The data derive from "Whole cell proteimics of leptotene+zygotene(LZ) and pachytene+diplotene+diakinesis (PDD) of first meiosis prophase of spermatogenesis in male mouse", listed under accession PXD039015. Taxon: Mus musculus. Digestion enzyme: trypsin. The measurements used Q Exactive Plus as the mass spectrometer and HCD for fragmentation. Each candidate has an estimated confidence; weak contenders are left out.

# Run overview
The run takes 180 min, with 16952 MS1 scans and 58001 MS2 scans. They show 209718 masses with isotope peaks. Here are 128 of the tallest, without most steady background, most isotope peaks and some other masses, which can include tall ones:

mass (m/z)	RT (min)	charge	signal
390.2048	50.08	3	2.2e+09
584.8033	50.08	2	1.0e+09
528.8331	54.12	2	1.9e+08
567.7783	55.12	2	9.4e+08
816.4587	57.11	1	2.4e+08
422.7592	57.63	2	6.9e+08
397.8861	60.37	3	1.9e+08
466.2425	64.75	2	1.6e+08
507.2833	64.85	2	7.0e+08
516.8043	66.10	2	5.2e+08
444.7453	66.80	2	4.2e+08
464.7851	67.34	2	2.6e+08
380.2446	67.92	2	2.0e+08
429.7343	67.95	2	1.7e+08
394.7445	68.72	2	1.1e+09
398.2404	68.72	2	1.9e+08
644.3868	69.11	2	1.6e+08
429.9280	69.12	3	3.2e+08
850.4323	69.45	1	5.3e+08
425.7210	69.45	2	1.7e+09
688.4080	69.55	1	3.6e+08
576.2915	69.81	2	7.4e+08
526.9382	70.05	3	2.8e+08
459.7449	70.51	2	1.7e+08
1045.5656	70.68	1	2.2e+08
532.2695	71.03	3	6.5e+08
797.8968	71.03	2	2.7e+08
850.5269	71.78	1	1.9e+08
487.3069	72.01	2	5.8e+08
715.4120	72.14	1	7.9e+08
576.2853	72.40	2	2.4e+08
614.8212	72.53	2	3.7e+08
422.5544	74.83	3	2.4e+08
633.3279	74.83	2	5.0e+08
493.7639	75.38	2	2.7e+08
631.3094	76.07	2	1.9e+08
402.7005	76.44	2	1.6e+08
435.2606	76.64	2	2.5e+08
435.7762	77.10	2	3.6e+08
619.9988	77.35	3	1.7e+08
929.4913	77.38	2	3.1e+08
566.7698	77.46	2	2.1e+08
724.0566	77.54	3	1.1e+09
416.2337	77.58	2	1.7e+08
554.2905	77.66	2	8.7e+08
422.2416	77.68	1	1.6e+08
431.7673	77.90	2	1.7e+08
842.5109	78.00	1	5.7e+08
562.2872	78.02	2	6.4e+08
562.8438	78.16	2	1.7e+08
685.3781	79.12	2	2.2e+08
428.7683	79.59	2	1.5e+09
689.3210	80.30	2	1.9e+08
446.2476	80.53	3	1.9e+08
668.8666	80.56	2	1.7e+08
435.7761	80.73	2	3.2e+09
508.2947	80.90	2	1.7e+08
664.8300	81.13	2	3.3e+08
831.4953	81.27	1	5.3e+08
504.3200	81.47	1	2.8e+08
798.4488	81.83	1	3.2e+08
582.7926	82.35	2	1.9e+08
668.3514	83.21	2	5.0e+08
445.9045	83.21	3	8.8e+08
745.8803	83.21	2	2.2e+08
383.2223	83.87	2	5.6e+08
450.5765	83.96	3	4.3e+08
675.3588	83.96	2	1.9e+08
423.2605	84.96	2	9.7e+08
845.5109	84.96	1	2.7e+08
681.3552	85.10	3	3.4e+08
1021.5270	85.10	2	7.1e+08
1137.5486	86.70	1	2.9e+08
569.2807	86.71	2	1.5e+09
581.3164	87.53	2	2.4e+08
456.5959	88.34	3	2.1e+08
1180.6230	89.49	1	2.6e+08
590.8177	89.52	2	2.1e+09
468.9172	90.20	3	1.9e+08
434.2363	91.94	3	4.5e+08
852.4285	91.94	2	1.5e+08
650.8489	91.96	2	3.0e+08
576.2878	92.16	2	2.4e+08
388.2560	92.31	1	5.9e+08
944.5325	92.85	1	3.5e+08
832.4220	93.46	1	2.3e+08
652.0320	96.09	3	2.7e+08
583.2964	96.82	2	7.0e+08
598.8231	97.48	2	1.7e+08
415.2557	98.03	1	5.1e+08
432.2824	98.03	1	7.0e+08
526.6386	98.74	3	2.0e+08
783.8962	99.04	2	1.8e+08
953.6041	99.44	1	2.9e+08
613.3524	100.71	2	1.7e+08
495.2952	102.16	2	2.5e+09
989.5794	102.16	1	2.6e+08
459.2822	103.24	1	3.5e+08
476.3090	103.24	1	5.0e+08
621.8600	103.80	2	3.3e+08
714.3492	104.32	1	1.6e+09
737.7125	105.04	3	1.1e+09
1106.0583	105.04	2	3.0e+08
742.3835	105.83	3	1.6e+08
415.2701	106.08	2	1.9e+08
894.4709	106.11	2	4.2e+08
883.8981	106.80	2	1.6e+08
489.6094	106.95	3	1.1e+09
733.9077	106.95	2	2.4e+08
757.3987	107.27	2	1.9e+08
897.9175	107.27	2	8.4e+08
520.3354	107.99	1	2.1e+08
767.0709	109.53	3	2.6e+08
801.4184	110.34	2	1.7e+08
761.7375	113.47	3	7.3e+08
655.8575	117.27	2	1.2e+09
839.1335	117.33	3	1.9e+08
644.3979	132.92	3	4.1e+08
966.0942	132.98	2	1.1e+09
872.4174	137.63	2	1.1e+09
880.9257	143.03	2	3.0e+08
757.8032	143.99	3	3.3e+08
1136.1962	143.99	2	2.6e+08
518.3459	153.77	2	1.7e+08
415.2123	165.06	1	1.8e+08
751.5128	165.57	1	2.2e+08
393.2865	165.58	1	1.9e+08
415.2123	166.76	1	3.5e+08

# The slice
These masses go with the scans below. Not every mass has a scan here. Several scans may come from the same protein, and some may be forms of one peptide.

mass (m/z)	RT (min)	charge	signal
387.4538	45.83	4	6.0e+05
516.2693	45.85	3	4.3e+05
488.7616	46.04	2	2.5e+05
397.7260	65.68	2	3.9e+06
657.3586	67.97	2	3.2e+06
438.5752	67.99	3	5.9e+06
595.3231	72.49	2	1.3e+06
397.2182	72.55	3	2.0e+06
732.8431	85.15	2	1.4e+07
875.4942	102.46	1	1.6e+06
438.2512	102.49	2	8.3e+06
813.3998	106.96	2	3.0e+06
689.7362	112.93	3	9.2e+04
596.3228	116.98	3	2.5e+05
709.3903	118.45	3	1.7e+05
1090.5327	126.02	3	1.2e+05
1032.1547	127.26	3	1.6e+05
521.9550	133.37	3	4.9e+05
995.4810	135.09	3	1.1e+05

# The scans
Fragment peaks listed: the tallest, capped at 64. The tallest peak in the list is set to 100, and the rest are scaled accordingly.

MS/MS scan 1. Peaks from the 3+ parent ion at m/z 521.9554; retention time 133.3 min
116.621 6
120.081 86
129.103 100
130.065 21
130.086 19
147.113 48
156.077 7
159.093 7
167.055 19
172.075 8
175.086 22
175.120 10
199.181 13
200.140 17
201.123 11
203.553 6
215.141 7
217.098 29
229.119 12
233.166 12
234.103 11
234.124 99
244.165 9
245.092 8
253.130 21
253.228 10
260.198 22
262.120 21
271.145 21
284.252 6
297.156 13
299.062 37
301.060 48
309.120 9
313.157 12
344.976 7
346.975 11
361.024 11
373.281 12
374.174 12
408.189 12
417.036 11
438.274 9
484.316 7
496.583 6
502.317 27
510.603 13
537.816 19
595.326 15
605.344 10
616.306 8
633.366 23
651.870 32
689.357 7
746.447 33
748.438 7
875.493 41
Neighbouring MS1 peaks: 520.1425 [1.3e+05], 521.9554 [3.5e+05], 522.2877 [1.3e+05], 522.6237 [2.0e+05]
Best candidate: NFLDAKELMELLK (very strong, 99%)
Fragment ions:
y1	147.113
y2	260.198
y3	373.281
y4	502.317
y5	633.366
y6	746.447
y7	875.493
y9^2	537.816
y10^2	595.326
y11^2	651.870
b2	262.120
b6	689.357
y1-H2O	129.103
y1-NH3	130.086
y4-H2O	484.316
b2-NH3	245.092
a2	234.124
int AK	200.140
int LD-CO	201.123
int LD	229.119
int ELM	374.174
immonium F	120.081

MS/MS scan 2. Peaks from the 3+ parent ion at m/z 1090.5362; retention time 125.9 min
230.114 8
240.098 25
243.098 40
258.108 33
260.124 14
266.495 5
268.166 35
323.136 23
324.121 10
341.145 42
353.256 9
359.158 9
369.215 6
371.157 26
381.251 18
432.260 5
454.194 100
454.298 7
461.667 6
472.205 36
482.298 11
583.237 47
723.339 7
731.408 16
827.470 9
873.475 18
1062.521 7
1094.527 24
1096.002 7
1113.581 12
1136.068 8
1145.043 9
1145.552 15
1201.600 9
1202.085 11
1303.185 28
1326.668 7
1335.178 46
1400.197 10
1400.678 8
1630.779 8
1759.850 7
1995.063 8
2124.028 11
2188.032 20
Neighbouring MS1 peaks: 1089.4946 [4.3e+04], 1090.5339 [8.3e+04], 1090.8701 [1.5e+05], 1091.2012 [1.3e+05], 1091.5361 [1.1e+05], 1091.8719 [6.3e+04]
Best candidate: (ac)-AEQTEPAVITPAM(ox)LEEEEQLEAAGLEKER (strong, 90%)
Fragment ions:
y3	432.260
y6	731.408
y8	873.475
y14	1630.779
y15	1759.850
y19	2188.032
y19^2	1094.527
y20^2	1145.043
y21^2	1201.600
y24^2	1335.178
b2	243.098
b3	371.157
b4	472.205
y19-CH4SO^2	1062.521
y24-NH3^2	1326.668
b4-H2O	454.194
b5-H2O	583.237
int QT	230.114
int EQ-H2O	240.098
int EQ	258.108
int PAV	268.166
int EQT-H2O	341.145
int EQT	359.158
int PAVI	381.251
int PAVIT	482.298
y20^2 M+1	1145.552

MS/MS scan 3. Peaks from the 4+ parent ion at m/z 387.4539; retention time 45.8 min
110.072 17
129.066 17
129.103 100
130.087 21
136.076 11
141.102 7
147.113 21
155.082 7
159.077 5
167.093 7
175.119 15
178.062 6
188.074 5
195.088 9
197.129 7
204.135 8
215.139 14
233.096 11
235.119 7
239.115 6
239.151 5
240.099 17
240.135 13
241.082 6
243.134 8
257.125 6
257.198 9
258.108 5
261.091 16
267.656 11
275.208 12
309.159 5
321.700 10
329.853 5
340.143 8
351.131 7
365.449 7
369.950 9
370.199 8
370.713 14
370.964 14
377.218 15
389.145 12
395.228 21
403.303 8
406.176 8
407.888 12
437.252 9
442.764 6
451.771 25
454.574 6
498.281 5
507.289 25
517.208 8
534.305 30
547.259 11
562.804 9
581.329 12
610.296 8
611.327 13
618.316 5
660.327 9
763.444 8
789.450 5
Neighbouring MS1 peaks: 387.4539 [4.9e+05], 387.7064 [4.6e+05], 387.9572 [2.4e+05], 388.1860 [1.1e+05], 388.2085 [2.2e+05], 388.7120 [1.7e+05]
Best candidate: MEQQQLEEQKKK (very strong, 99%)
Fragment ions:
y1	147.113
y2	275.208
y3	403.303
y6	789.450
y6^2	395.228
y7^2	451.771
b2	261.091
b3	389.145
b4	517.208
y1-H2O	129.103
y1-NH3	130.087
y2-H2O	257.198
y5-H2O^2	321.700
y7-H2O^2	442.764
y8-NH3^2	507.289
a2	233.096

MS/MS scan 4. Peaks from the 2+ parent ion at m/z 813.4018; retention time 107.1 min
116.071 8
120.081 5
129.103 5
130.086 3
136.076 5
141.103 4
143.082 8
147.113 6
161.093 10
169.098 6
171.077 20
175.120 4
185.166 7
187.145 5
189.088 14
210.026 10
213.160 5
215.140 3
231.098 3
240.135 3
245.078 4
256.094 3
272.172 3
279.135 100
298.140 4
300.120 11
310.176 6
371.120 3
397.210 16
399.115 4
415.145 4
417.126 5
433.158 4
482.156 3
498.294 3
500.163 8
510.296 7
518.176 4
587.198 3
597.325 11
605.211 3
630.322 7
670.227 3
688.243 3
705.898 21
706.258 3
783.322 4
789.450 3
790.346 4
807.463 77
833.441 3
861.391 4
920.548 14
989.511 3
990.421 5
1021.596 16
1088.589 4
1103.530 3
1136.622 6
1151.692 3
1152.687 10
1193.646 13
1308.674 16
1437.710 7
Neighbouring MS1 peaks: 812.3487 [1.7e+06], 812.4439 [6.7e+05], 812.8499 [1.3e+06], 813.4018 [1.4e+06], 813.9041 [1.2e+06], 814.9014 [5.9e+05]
Best candidate: STEDGDTLPLSLSYK (very strong, 99%)
Fragment ions:
y1	147.113
y2	310.176
y3	397.210
y4	510.296
y5	597.325
y7	807.463
y8	920.548
y9	1021.596
y10	1136.622
y11	1193.646
y12	1308.674
y13	1437.710
b2	189.088
b4	433.158
b6	605.211
b7	706.258
y1-H2O	129.103
y1-NH3	130.086
y7-H2O	789.450
b2-H2O	171.077
b3-H2O	300.120
b4-H2O	415.145
b6-H2O	587.198
b7-H2O	688.243
a2	161.093
int TL-CO	187.145
int TL	215.140
int TE	231.098
int ED	245.078
int EDGD	417.126
int PLSLS	498.294
immonium Y	136.076

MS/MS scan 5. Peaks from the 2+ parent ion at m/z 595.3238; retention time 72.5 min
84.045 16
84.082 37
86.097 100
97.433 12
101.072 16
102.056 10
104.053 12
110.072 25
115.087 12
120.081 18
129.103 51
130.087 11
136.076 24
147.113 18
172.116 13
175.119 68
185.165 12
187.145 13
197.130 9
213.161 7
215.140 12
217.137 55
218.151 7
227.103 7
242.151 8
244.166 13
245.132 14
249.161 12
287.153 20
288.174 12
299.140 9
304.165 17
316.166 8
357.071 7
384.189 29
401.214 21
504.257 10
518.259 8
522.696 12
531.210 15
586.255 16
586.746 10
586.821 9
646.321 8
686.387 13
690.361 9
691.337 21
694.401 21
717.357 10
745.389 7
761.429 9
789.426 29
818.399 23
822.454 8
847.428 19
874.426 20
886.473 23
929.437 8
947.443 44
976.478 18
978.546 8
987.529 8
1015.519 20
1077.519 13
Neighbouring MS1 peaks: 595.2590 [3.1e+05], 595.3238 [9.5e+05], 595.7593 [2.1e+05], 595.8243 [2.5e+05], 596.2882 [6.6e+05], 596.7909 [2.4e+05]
Best candidate: FRAESVVPER (very strong, 99%)
Fragment ions:
y1	175.119
y2	304.165
y3	401.214
y6	686.387
b4	504.257
b6	690.361
b7	789.426
b8	886.473
b9	1015.519
y3-NH3	384.189
b2-NH3	287.153
a7	761.429
a9	987.529
immonium E-H2O	84.045
immonium E	102.056
immonium F	120.081
Likely interfering peptide: MIETAQVDER, charge 2, m/z 596.29; its peaks: b2 245.132, y4 518.259, y5 646.321, y6 717.357, y7 818.399, y8 947.443

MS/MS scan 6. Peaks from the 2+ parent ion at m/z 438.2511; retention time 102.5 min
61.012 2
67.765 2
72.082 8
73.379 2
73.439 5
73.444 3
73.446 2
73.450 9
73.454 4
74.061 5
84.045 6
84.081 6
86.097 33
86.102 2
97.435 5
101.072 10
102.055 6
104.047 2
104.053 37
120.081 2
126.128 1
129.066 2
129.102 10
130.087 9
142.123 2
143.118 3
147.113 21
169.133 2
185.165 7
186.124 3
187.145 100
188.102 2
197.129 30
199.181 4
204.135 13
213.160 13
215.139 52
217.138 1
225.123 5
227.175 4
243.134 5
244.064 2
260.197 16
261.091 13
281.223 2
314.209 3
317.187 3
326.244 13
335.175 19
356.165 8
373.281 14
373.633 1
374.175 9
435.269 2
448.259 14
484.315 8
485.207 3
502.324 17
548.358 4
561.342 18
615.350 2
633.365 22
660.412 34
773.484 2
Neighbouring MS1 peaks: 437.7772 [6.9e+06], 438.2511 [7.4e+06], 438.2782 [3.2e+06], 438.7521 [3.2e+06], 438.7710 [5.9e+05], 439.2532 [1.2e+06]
Compared with scan 1, the neutral mass is about 688.36 Da lighter. Recurring here: scan 1's y1, y2, y3, y4 and y5.
Best candidate: ELMELLK (very strong, 99%)
Fragment ions:
y1	147.113
y2	260.197
y3	373.281
y4	502.324
y5	633.365
y5^2	317.187
b2	243.134
b3	374.175
y1-H2O	129.102
y1-NH3	130.087
y4-H2O	484.315
y5-H2O	615.350
b2-H2O	225.123
b3-H2O	356.165
b4-H2O	485.207
a1	102.055
a2	215.139
int LL-CO	199.181
int LL	227.175
int ME	261.091
immonium E-H2O	84.045
immonium K-NH3	84.081
immonium L/I	86.097
immonium M	104.053
Likely interfering peptide: TLVLLMGK, charge 2, m/z 437.78; its peaks: y2 204.135, b3 314.209, y3 335.175, y4 448.259, y5 561.342, y6 660.412

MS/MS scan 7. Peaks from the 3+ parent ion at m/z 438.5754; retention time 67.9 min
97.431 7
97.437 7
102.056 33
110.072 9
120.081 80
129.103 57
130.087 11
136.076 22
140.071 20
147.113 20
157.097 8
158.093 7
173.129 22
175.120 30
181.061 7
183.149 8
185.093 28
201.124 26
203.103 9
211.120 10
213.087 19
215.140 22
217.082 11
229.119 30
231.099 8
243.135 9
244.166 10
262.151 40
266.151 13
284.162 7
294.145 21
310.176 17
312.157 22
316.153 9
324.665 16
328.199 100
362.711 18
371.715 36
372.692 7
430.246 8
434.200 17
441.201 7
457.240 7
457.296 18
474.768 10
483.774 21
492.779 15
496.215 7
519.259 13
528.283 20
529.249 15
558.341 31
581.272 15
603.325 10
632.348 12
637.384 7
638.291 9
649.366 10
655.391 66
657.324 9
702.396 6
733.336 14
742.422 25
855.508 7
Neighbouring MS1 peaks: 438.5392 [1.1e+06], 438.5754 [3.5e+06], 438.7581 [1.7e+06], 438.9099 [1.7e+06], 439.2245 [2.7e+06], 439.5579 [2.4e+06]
Best candidate: ETVELSPTGRPK (very strong, 99%)
Fragment ions:
y1	147.113
y2	244.166
y5	558.341
y6	655.391
y6^2	328.199
y7	742.422
y7^2	371.715
y8	855.508
y9^2	492.779
b2	231.099
y1-H2O	129.103
y1-NH3	130.087
y6-H2O	637.384
y7-H2O^2	362.711
y9-H2O^2	483.774
b2-H2O	213.087
b3-H2O	312.157
b4-H2O	441.201
a1	102.056
a2	203.103

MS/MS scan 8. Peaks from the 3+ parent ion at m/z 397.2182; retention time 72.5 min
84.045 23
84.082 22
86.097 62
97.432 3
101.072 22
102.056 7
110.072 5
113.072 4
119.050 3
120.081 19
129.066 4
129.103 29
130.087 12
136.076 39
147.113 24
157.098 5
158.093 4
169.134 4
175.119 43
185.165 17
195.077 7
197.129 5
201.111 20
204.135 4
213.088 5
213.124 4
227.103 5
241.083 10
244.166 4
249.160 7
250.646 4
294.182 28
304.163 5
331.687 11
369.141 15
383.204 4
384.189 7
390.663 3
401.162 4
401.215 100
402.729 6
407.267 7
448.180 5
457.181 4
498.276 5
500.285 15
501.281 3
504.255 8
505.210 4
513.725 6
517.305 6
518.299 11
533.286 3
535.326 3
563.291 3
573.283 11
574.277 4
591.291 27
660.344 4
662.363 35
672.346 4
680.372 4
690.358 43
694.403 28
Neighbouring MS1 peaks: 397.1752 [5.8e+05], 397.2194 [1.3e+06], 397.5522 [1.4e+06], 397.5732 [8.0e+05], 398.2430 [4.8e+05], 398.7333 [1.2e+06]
The same neutral mass as scan 5, in a different charge state and at about the same time. Shared peaks include that scan's b4, b6, y1, y2 and y3.
Best candidate: FRAESVVPER (very strong, 99%)
Fragment ions:
y1	175.119
y2	304.163
y3	401.215
y3^2	201.111
y4	500.285
y4^2	250.646
b4	504.255
b5	591.291
b6	690.358
y1-NH3	158.093
y3-H2O	383.204
y3-NH3	384.189
b5-H2O	573.283
b6-H2O	672.346
a5	563.291
a6	662.363
immonium E-H2O	84.045
immonium E	102.056
immonium F	120.081

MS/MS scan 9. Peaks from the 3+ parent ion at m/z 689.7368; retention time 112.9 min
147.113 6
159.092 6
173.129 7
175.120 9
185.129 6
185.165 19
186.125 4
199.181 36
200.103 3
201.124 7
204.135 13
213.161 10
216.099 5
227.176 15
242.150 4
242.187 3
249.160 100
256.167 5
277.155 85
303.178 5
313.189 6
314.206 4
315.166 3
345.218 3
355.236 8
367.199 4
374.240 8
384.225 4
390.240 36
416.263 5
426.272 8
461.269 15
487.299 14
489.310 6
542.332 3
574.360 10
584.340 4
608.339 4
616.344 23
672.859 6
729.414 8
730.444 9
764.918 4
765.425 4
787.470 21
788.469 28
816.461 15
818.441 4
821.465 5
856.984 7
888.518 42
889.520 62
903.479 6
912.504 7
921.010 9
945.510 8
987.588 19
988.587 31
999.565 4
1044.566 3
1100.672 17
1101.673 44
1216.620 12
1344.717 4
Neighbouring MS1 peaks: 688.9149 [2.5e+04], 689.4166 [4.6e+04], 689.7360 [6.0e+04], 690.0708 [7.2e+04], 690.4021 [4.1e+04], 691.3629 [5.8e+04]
Best candidate: LIQALALKGDVESIEAIQR (very strong, 99%)
Fragment ions:
y1	175.120
y2	303.178
y3	416.263
y4	487.299
y5	616.344
y7	816.461
y8	945.510
y9	1044.566
y11	1216.620
y12	1344.717
y12^2	672.859
y14^2	764.918
y15^2	821.465
y16^2	856.984
y17^2	921.010
b2	227.176
b3	355.236
b4	426.272
y17-NH3^2	912.504
a2	199.181
int ALA	256.167
int IQA	313.189
int QALA	384.225
y14^2 M+1	765.425
Likely interfering peptide: YILVTGGVISGIGK, charge 2, m/z 688.92; its peaks: y1 147.113, y2 204.135, b2 277.155, y4 374.240, b3 390.240, b4 489.310, y6 574.360, y8 730.444, y9 787.470, y10 888.518, y11 987.588, y12 1100.672

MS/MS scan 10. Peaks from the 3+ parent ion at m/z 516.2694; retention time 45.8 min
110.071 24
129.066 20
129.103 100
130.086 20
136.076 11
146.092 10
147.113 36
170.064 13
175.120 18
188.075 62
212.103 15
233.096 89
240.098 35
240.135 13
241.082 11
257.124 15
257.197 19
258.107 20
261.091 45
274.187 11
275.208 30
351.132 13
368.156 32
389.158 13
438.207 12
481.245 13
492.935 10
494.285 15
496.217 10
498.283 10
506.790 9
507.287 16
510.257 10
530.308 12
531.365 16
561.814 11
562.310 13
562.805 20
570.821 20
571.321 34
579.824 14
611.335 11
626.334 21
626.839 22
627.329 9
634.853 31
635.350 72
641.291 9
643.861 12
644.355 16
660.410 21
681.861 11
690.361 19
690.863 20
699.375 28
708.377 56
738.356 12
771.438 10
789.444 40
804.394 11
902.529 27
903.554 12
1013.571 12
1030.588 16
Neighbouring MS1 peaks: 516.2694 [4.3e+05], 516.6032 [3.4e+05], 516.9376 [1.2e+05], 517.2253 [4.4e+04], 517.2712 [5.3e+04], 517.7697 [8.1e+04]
The same neutral mass as scan 3, at another charge and at about the same time. Recurring here: scan 3's b2, y1, y2 and y6.
Best candidate: MEQQQLEEQKKK (very strong, 99%)
Fragment ions:
y1	147.113
y2	275.208
y4	531.365
y5	660.410
y6	789.444
y7	902.529
y8	1030.588
y9^2	579.824
y10^2	643.861
y11^2	708.377
b2	261.091
y1-H2O	129.103
y1-NH3	130.086
y2-H2O	257.197
y6-H2O	771.438
y8-NH3	1013.571
y8-H2O^2	506.790
y8-NH3^2	507.287
y9-H2O^2	570.821
y9-NH3^2	571.321
y10-H2O^2	634.853
y10-NH3^2	635.350
y11-H2O^2	699.375
a2	233.096
parent-H2O^3	510.257
int EQ-H2O	240.098
int QQ	257.124
int EQ	258.107

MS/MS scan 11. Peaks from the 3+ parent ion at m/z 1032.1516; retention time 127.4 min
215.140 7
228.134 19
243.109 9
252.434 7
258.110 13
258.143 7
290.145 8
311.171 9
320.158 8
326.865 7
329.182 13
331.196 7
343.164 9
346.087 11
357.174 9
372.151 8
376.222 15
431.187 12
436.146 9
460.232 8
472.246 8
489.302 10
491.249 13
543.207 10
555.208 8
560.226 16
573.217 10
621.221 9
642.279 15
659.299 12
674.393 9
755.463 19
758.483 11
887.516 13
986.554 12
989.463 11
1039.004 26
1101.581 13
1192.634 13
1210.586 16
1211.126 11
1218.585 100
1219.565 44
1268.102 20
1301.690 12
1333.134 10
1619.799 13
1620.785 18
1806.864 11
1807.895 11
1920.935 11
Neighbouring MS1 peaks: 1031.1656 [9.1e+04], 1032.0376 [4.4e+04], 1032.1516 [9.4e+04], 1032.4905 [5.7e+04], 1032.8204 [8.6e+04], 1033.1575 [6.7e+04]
Best candidate: TSNQEVPFDVPELW(diox)FGDDRPSLSPSSR (very weak, 30%)
Fragment ions:
y9	986.554
y10	1101.581
y17^2	989.463
y18^2	1039.004
y21^2	1218.585
y22^2	1268.102
b4	431.187
b5	560.226
b6	659.299
b5-NH3	543.207
b6-NH3	642.279
int QEV	357.174
int NQE	372.151

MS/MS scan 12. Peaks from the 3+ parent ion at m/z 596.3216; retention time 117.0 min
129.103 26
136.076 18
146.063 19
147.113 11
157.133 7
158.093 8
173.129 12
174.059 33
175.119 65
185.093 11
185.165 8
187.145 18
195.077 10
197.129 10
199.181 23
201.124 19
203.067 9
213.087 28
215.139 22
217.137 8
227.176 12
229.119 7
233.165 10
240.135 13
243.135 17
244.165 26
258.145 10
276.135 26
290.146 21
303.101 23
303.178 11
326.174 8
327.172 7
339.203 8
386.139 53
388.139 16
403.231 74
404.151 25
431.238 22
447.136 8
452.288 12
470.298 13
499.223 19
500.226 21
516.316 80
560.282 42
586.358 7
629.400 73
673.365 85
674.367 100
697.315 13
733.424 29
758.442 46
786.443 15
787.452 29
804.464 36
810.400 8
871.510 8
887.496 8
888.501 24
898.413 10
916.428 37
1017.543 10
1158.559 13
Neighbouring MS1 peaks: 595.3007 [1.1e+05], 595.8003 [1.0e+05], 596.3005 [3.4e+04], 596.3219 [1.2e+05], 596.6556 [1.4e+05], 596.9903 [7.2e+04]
Best candidate: EKVISDEDLELLLDR (very strong, 99%)
Fragment ions:
y1	175.119
y2	290.146
y3	403.231
y4	516.316
y5	629.400
y6	758.442
b2	258.145
b4	470.298
b8	916.428
b10	1158.559
y1-NH3	158.093
b2-H2O	240.135
b3-H2O	339.203
b4-H2O	452.288
b8-H2O	898.413
int SDED	447.136
Likely interfering peptide: AGFLAFTQLPK, charge 2, m/z 596.84; its peaks: y1 147.113, y2 244.165, b3 276.135, y5 586.358, y6 733.424, y7 804.464

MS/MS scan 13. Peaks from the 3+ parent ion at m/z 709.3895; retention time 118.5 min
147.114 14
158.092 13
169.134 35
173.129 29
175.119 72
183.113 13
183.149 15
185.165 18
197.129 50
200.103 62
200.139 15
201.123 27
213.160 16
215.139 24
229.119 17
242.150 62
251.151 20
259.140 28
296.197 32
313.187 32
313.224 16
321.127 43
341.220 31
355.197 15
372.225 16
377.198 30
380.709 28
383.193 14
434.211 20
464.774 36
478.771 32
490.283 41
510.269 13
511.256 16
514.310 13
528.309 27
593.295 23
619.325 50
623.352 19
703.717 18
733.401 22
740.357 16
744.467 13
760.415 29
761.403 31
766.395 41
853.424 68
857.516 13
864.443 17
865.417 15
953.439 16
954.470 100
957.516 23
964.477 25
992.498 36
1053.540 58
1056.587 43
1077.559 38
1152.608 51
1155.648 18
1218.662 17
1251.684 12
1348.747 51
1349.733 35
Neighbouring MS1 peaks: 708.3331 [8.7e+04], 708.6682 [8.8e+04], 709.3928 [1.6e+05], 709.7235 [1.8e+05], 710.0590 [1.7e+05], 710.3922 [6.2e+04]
Best candidate: QGTLQIHPVVVTSFEIAMR (very strong, 99%)
Fragment ions:
y1	175.119
y3	377.198
y4	490.283
y5	619.325
y6	766.395
y7	853.424
y8	954.470
y9	1053.540
y10	1152.608
y11	1251.684
y12	1348.747
b4-NH3	383.193
b5-H2O	510.269
b5-NH3	511.256
b6-H2O	623.352
b7-H2O	760.415
b7-NH3	761.403
b7-H2O^2	380.709
b9-NH3	957.516
b9-H2O^2	478.771
b10-NH3	1056.587
b10-H2O^2	528.309
b11-NH3	1155.648
a2	158.092
a3	259.140
parent-NH3^3	703.717
int PV-CO	169.134
int VT-CO	173.129
int VT-H2O	183.113
int PV	197.129
int VT	201.123
int TL	215.139
int LQ	242.150
int IH	251.151
int PVV	296.197

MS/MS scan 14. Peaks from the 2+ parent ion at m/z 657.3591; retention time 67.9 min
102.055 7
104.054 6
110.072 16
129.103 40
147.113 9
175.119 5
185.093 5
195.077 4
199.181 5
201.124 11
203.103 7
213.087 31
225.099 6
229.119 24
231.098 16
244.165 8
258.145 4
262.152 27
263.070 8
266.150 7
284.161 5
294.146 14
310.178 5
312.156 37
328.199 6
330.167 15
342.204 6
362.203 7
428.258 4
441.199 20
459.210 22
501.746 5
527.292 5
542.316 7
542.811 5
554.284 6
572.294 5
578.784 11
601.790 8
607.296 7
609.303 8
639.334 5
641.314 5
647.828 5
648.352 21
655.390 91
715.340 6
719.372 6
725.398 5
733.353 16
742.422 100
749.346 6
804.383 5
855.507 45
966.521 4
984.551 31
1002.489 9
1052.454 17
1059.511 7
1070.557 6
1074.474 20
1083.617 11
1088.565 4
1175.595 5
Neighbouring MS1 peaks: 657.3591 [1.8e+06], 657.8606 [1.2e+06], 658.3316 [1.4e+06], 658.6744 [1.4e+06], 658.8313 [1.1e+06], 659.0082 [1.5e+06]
The same neutral mass as scan 7, in a different charge state and at about the same time. The peaks in common include that scan's b2, y1, y2, y6, y6^2, y7 and y8.
Best candidate: ETVELSPTGRPK (very strong, 99%)
Fragment ions:
y1	147.113
y2	244.165
y6	655.390
y6^2	328.199
y7	742.422
y8	855.507
y8^2	428.258
y9	984.551
y10	1083.617
y10^2	542.316
b2	231.098
b3	330.167
b4	459.210
b5	572.294
b10	1070.557
y1-H2O	129.103
y7-NH3	725.398
b2-H2O	213.087
b3-H2O	312.156
b4-H2O	441.199
b5-H2O	554.284
b6-H2O	641.314
a1	102.055
a2	203.103
parent-H2O^2	648.352
int SP	185.093
int TV	201.124
int VE	229.119
int VEL	342.204

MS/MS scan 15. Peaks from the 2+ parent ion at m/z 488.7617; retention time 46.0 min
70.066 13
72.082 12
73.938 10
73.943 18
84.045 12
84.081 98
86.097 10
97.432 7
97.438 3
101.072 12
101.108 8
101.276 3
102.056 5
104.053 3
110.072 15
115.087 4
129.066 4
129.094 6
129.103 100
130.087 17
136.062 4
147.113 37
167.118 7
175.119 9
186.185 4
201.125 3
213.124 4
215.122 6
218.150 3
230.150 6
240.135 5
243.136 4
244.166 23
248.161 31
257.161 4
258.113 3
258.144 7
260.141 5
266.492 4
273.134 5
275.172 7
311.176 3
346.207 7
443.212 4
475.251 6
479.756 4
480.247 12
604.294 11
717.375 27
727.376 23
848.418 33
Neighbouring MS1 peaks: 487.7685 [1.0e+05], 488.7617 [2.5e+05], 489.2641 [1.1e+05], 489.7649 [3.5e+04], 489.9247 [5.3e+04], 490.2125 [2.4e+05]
Best candidate: KMLEEAQK (very strong, 99%)
Fragment ions:
y1	147.113
y2	275.172
y3	346.207
y4	475.251
y5	604.294
y6	717.375
y7	848.418
b2	260.141
y1-H2O	129.103
y1-NH3	130.087
y2-H2O	257.161
y2-NH3	258.144
a1	101.108
parent-H2O^2	479.756
parent-NH3^2	480.247
int LEEA	443.212
immonium E-H2O	84.045
immonium K-NH3	84.081
immonium L/I	86.097
immonium Q	101.072
immonium E	102.056
immonium M	104.053

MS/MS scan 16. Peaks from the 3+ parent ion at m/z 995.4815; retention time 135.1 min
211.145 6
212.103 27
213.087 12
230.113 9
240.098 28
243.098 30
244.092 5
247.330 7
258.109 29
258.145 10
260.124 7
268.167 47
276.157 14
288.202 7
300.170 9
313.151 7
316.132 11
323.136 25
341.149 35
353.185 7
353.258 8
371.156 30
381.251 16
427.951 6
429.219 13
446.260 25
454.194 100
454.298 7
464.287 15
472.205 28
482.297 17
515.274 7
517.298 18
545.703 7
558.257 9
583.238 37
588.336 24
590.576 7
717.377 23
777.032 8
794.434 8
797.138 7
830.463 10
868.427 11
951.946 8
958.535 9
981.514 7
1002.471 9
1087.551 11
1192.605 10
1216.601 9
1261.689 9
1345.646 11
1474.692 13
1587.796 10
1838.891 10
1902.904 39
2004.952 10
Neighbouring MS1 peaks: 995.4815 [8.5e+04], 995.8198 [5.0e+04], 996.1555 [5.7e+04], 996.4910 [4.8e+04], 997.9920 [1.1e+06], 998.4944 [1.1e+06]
Compared with scan 2, the neutral mass is about 285.16 Da lighter. The peaks in common include that scan's b2, b3 and b4. Shifted by that mass, divided by the ion's charge: that scan's y15 to 1474.692 (y13 here), y19 to 1902.904 (y17 here), y19^2 to 951.946 (y17^2 here), y20^2 to 1002.471 (y18^2 here), y24^2 to 1192.605 (y22^2 here).
Best candidate: (ac)-AEQTEPAVITPAM(ox)LEEEEQLEAAGLEK (very strong, 99%)
Fragment ions:
y2	276.157
y4	446.260
y5	517.298
y6	588.336
y7	717.377
y8	830.463
y9	958.535
y10	1087.551
y11	1216.601
y12	1345.646
y13	1474.692
y14	1587.796
y17	1902.904
y17^2	951.946
y18^2	1002.471
y22^2	1192.605
b2	243.098
b3	371.156
b4	472.205
y2-H2O	258.145
b4-H2O	454.194
b5-H2O	583.238
int QT-H2O	212.103
int QT	230.113
int EQ-H2O	240.098
int EQ	258.109
int PAV	268.167
int PAM(ox)	316.132
int PAVI	381.251
int PAM(ox)L	429.219
int PAVIT	482.297
int PAM(ox)LE	558.257

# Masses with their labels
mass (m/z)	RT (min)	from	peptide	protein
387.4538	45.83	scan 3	MEQQQLEEQKKK	Hells
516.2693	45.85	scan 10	MEQQQLEEQKKK	Hells
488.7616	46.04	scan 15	KMLEEAQK	Hells
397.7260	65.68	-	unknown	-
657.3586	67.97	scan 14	ETVELSPTGRPK	Hells
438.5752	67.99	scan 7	ETVELSPTGRPK	Hells
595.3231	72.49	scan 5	FRAESVVPER	Mvd
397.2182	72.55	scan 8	FRAESVVPER	Mvd
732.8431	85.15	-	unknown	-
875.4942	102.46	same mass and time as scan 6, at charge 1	ELMELLK	Hells
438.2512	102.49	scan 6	ELMELLK	Hells
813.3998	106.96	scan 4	STEDGDTLPLSLSYK	Mvd
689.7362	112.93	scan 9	LIQALALKGDVESIEAIQR	Lrpprc
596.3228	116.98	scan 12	EKVISDEDLELLLDR	Hells
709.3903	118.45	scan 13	QGTLQIHPVVVTSFEIAMR	Hells
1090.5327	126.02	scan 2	(ac)-AEQTEPAVITPAM(ox)LEEEEQLEAAGLEKER	Hells
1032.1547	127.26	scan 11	TSNQEVPFDVPELW(diox)FGDDRPSLSPSSR (only a guess)	Lrpprc, if the peptide is right
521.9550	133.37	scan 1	NFLDAKELMELLK	Hells
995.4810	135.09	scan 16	(ac)-AEQTEPAVITPAM(ox)LEEEEQLEAAGLEK	Hells

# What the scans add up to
- Scans 1, 2, 3, 6, 7, 10, 12, 13, 14, 15 and 16: 9 peptides of Lymphocyte-specific helicase (Hells, Q60848). These scans cover residues 2-38, 70-81, 303-321, 481-492, 747-759 and 772-786 of its 821 residues.
- Scans 4, 5 and 8: 2 peptides of Diphosphomevalonate decarboxylase (Mvd, Q99JF5). These scans cover residues 96-110 and 228-237 of its 401 residues.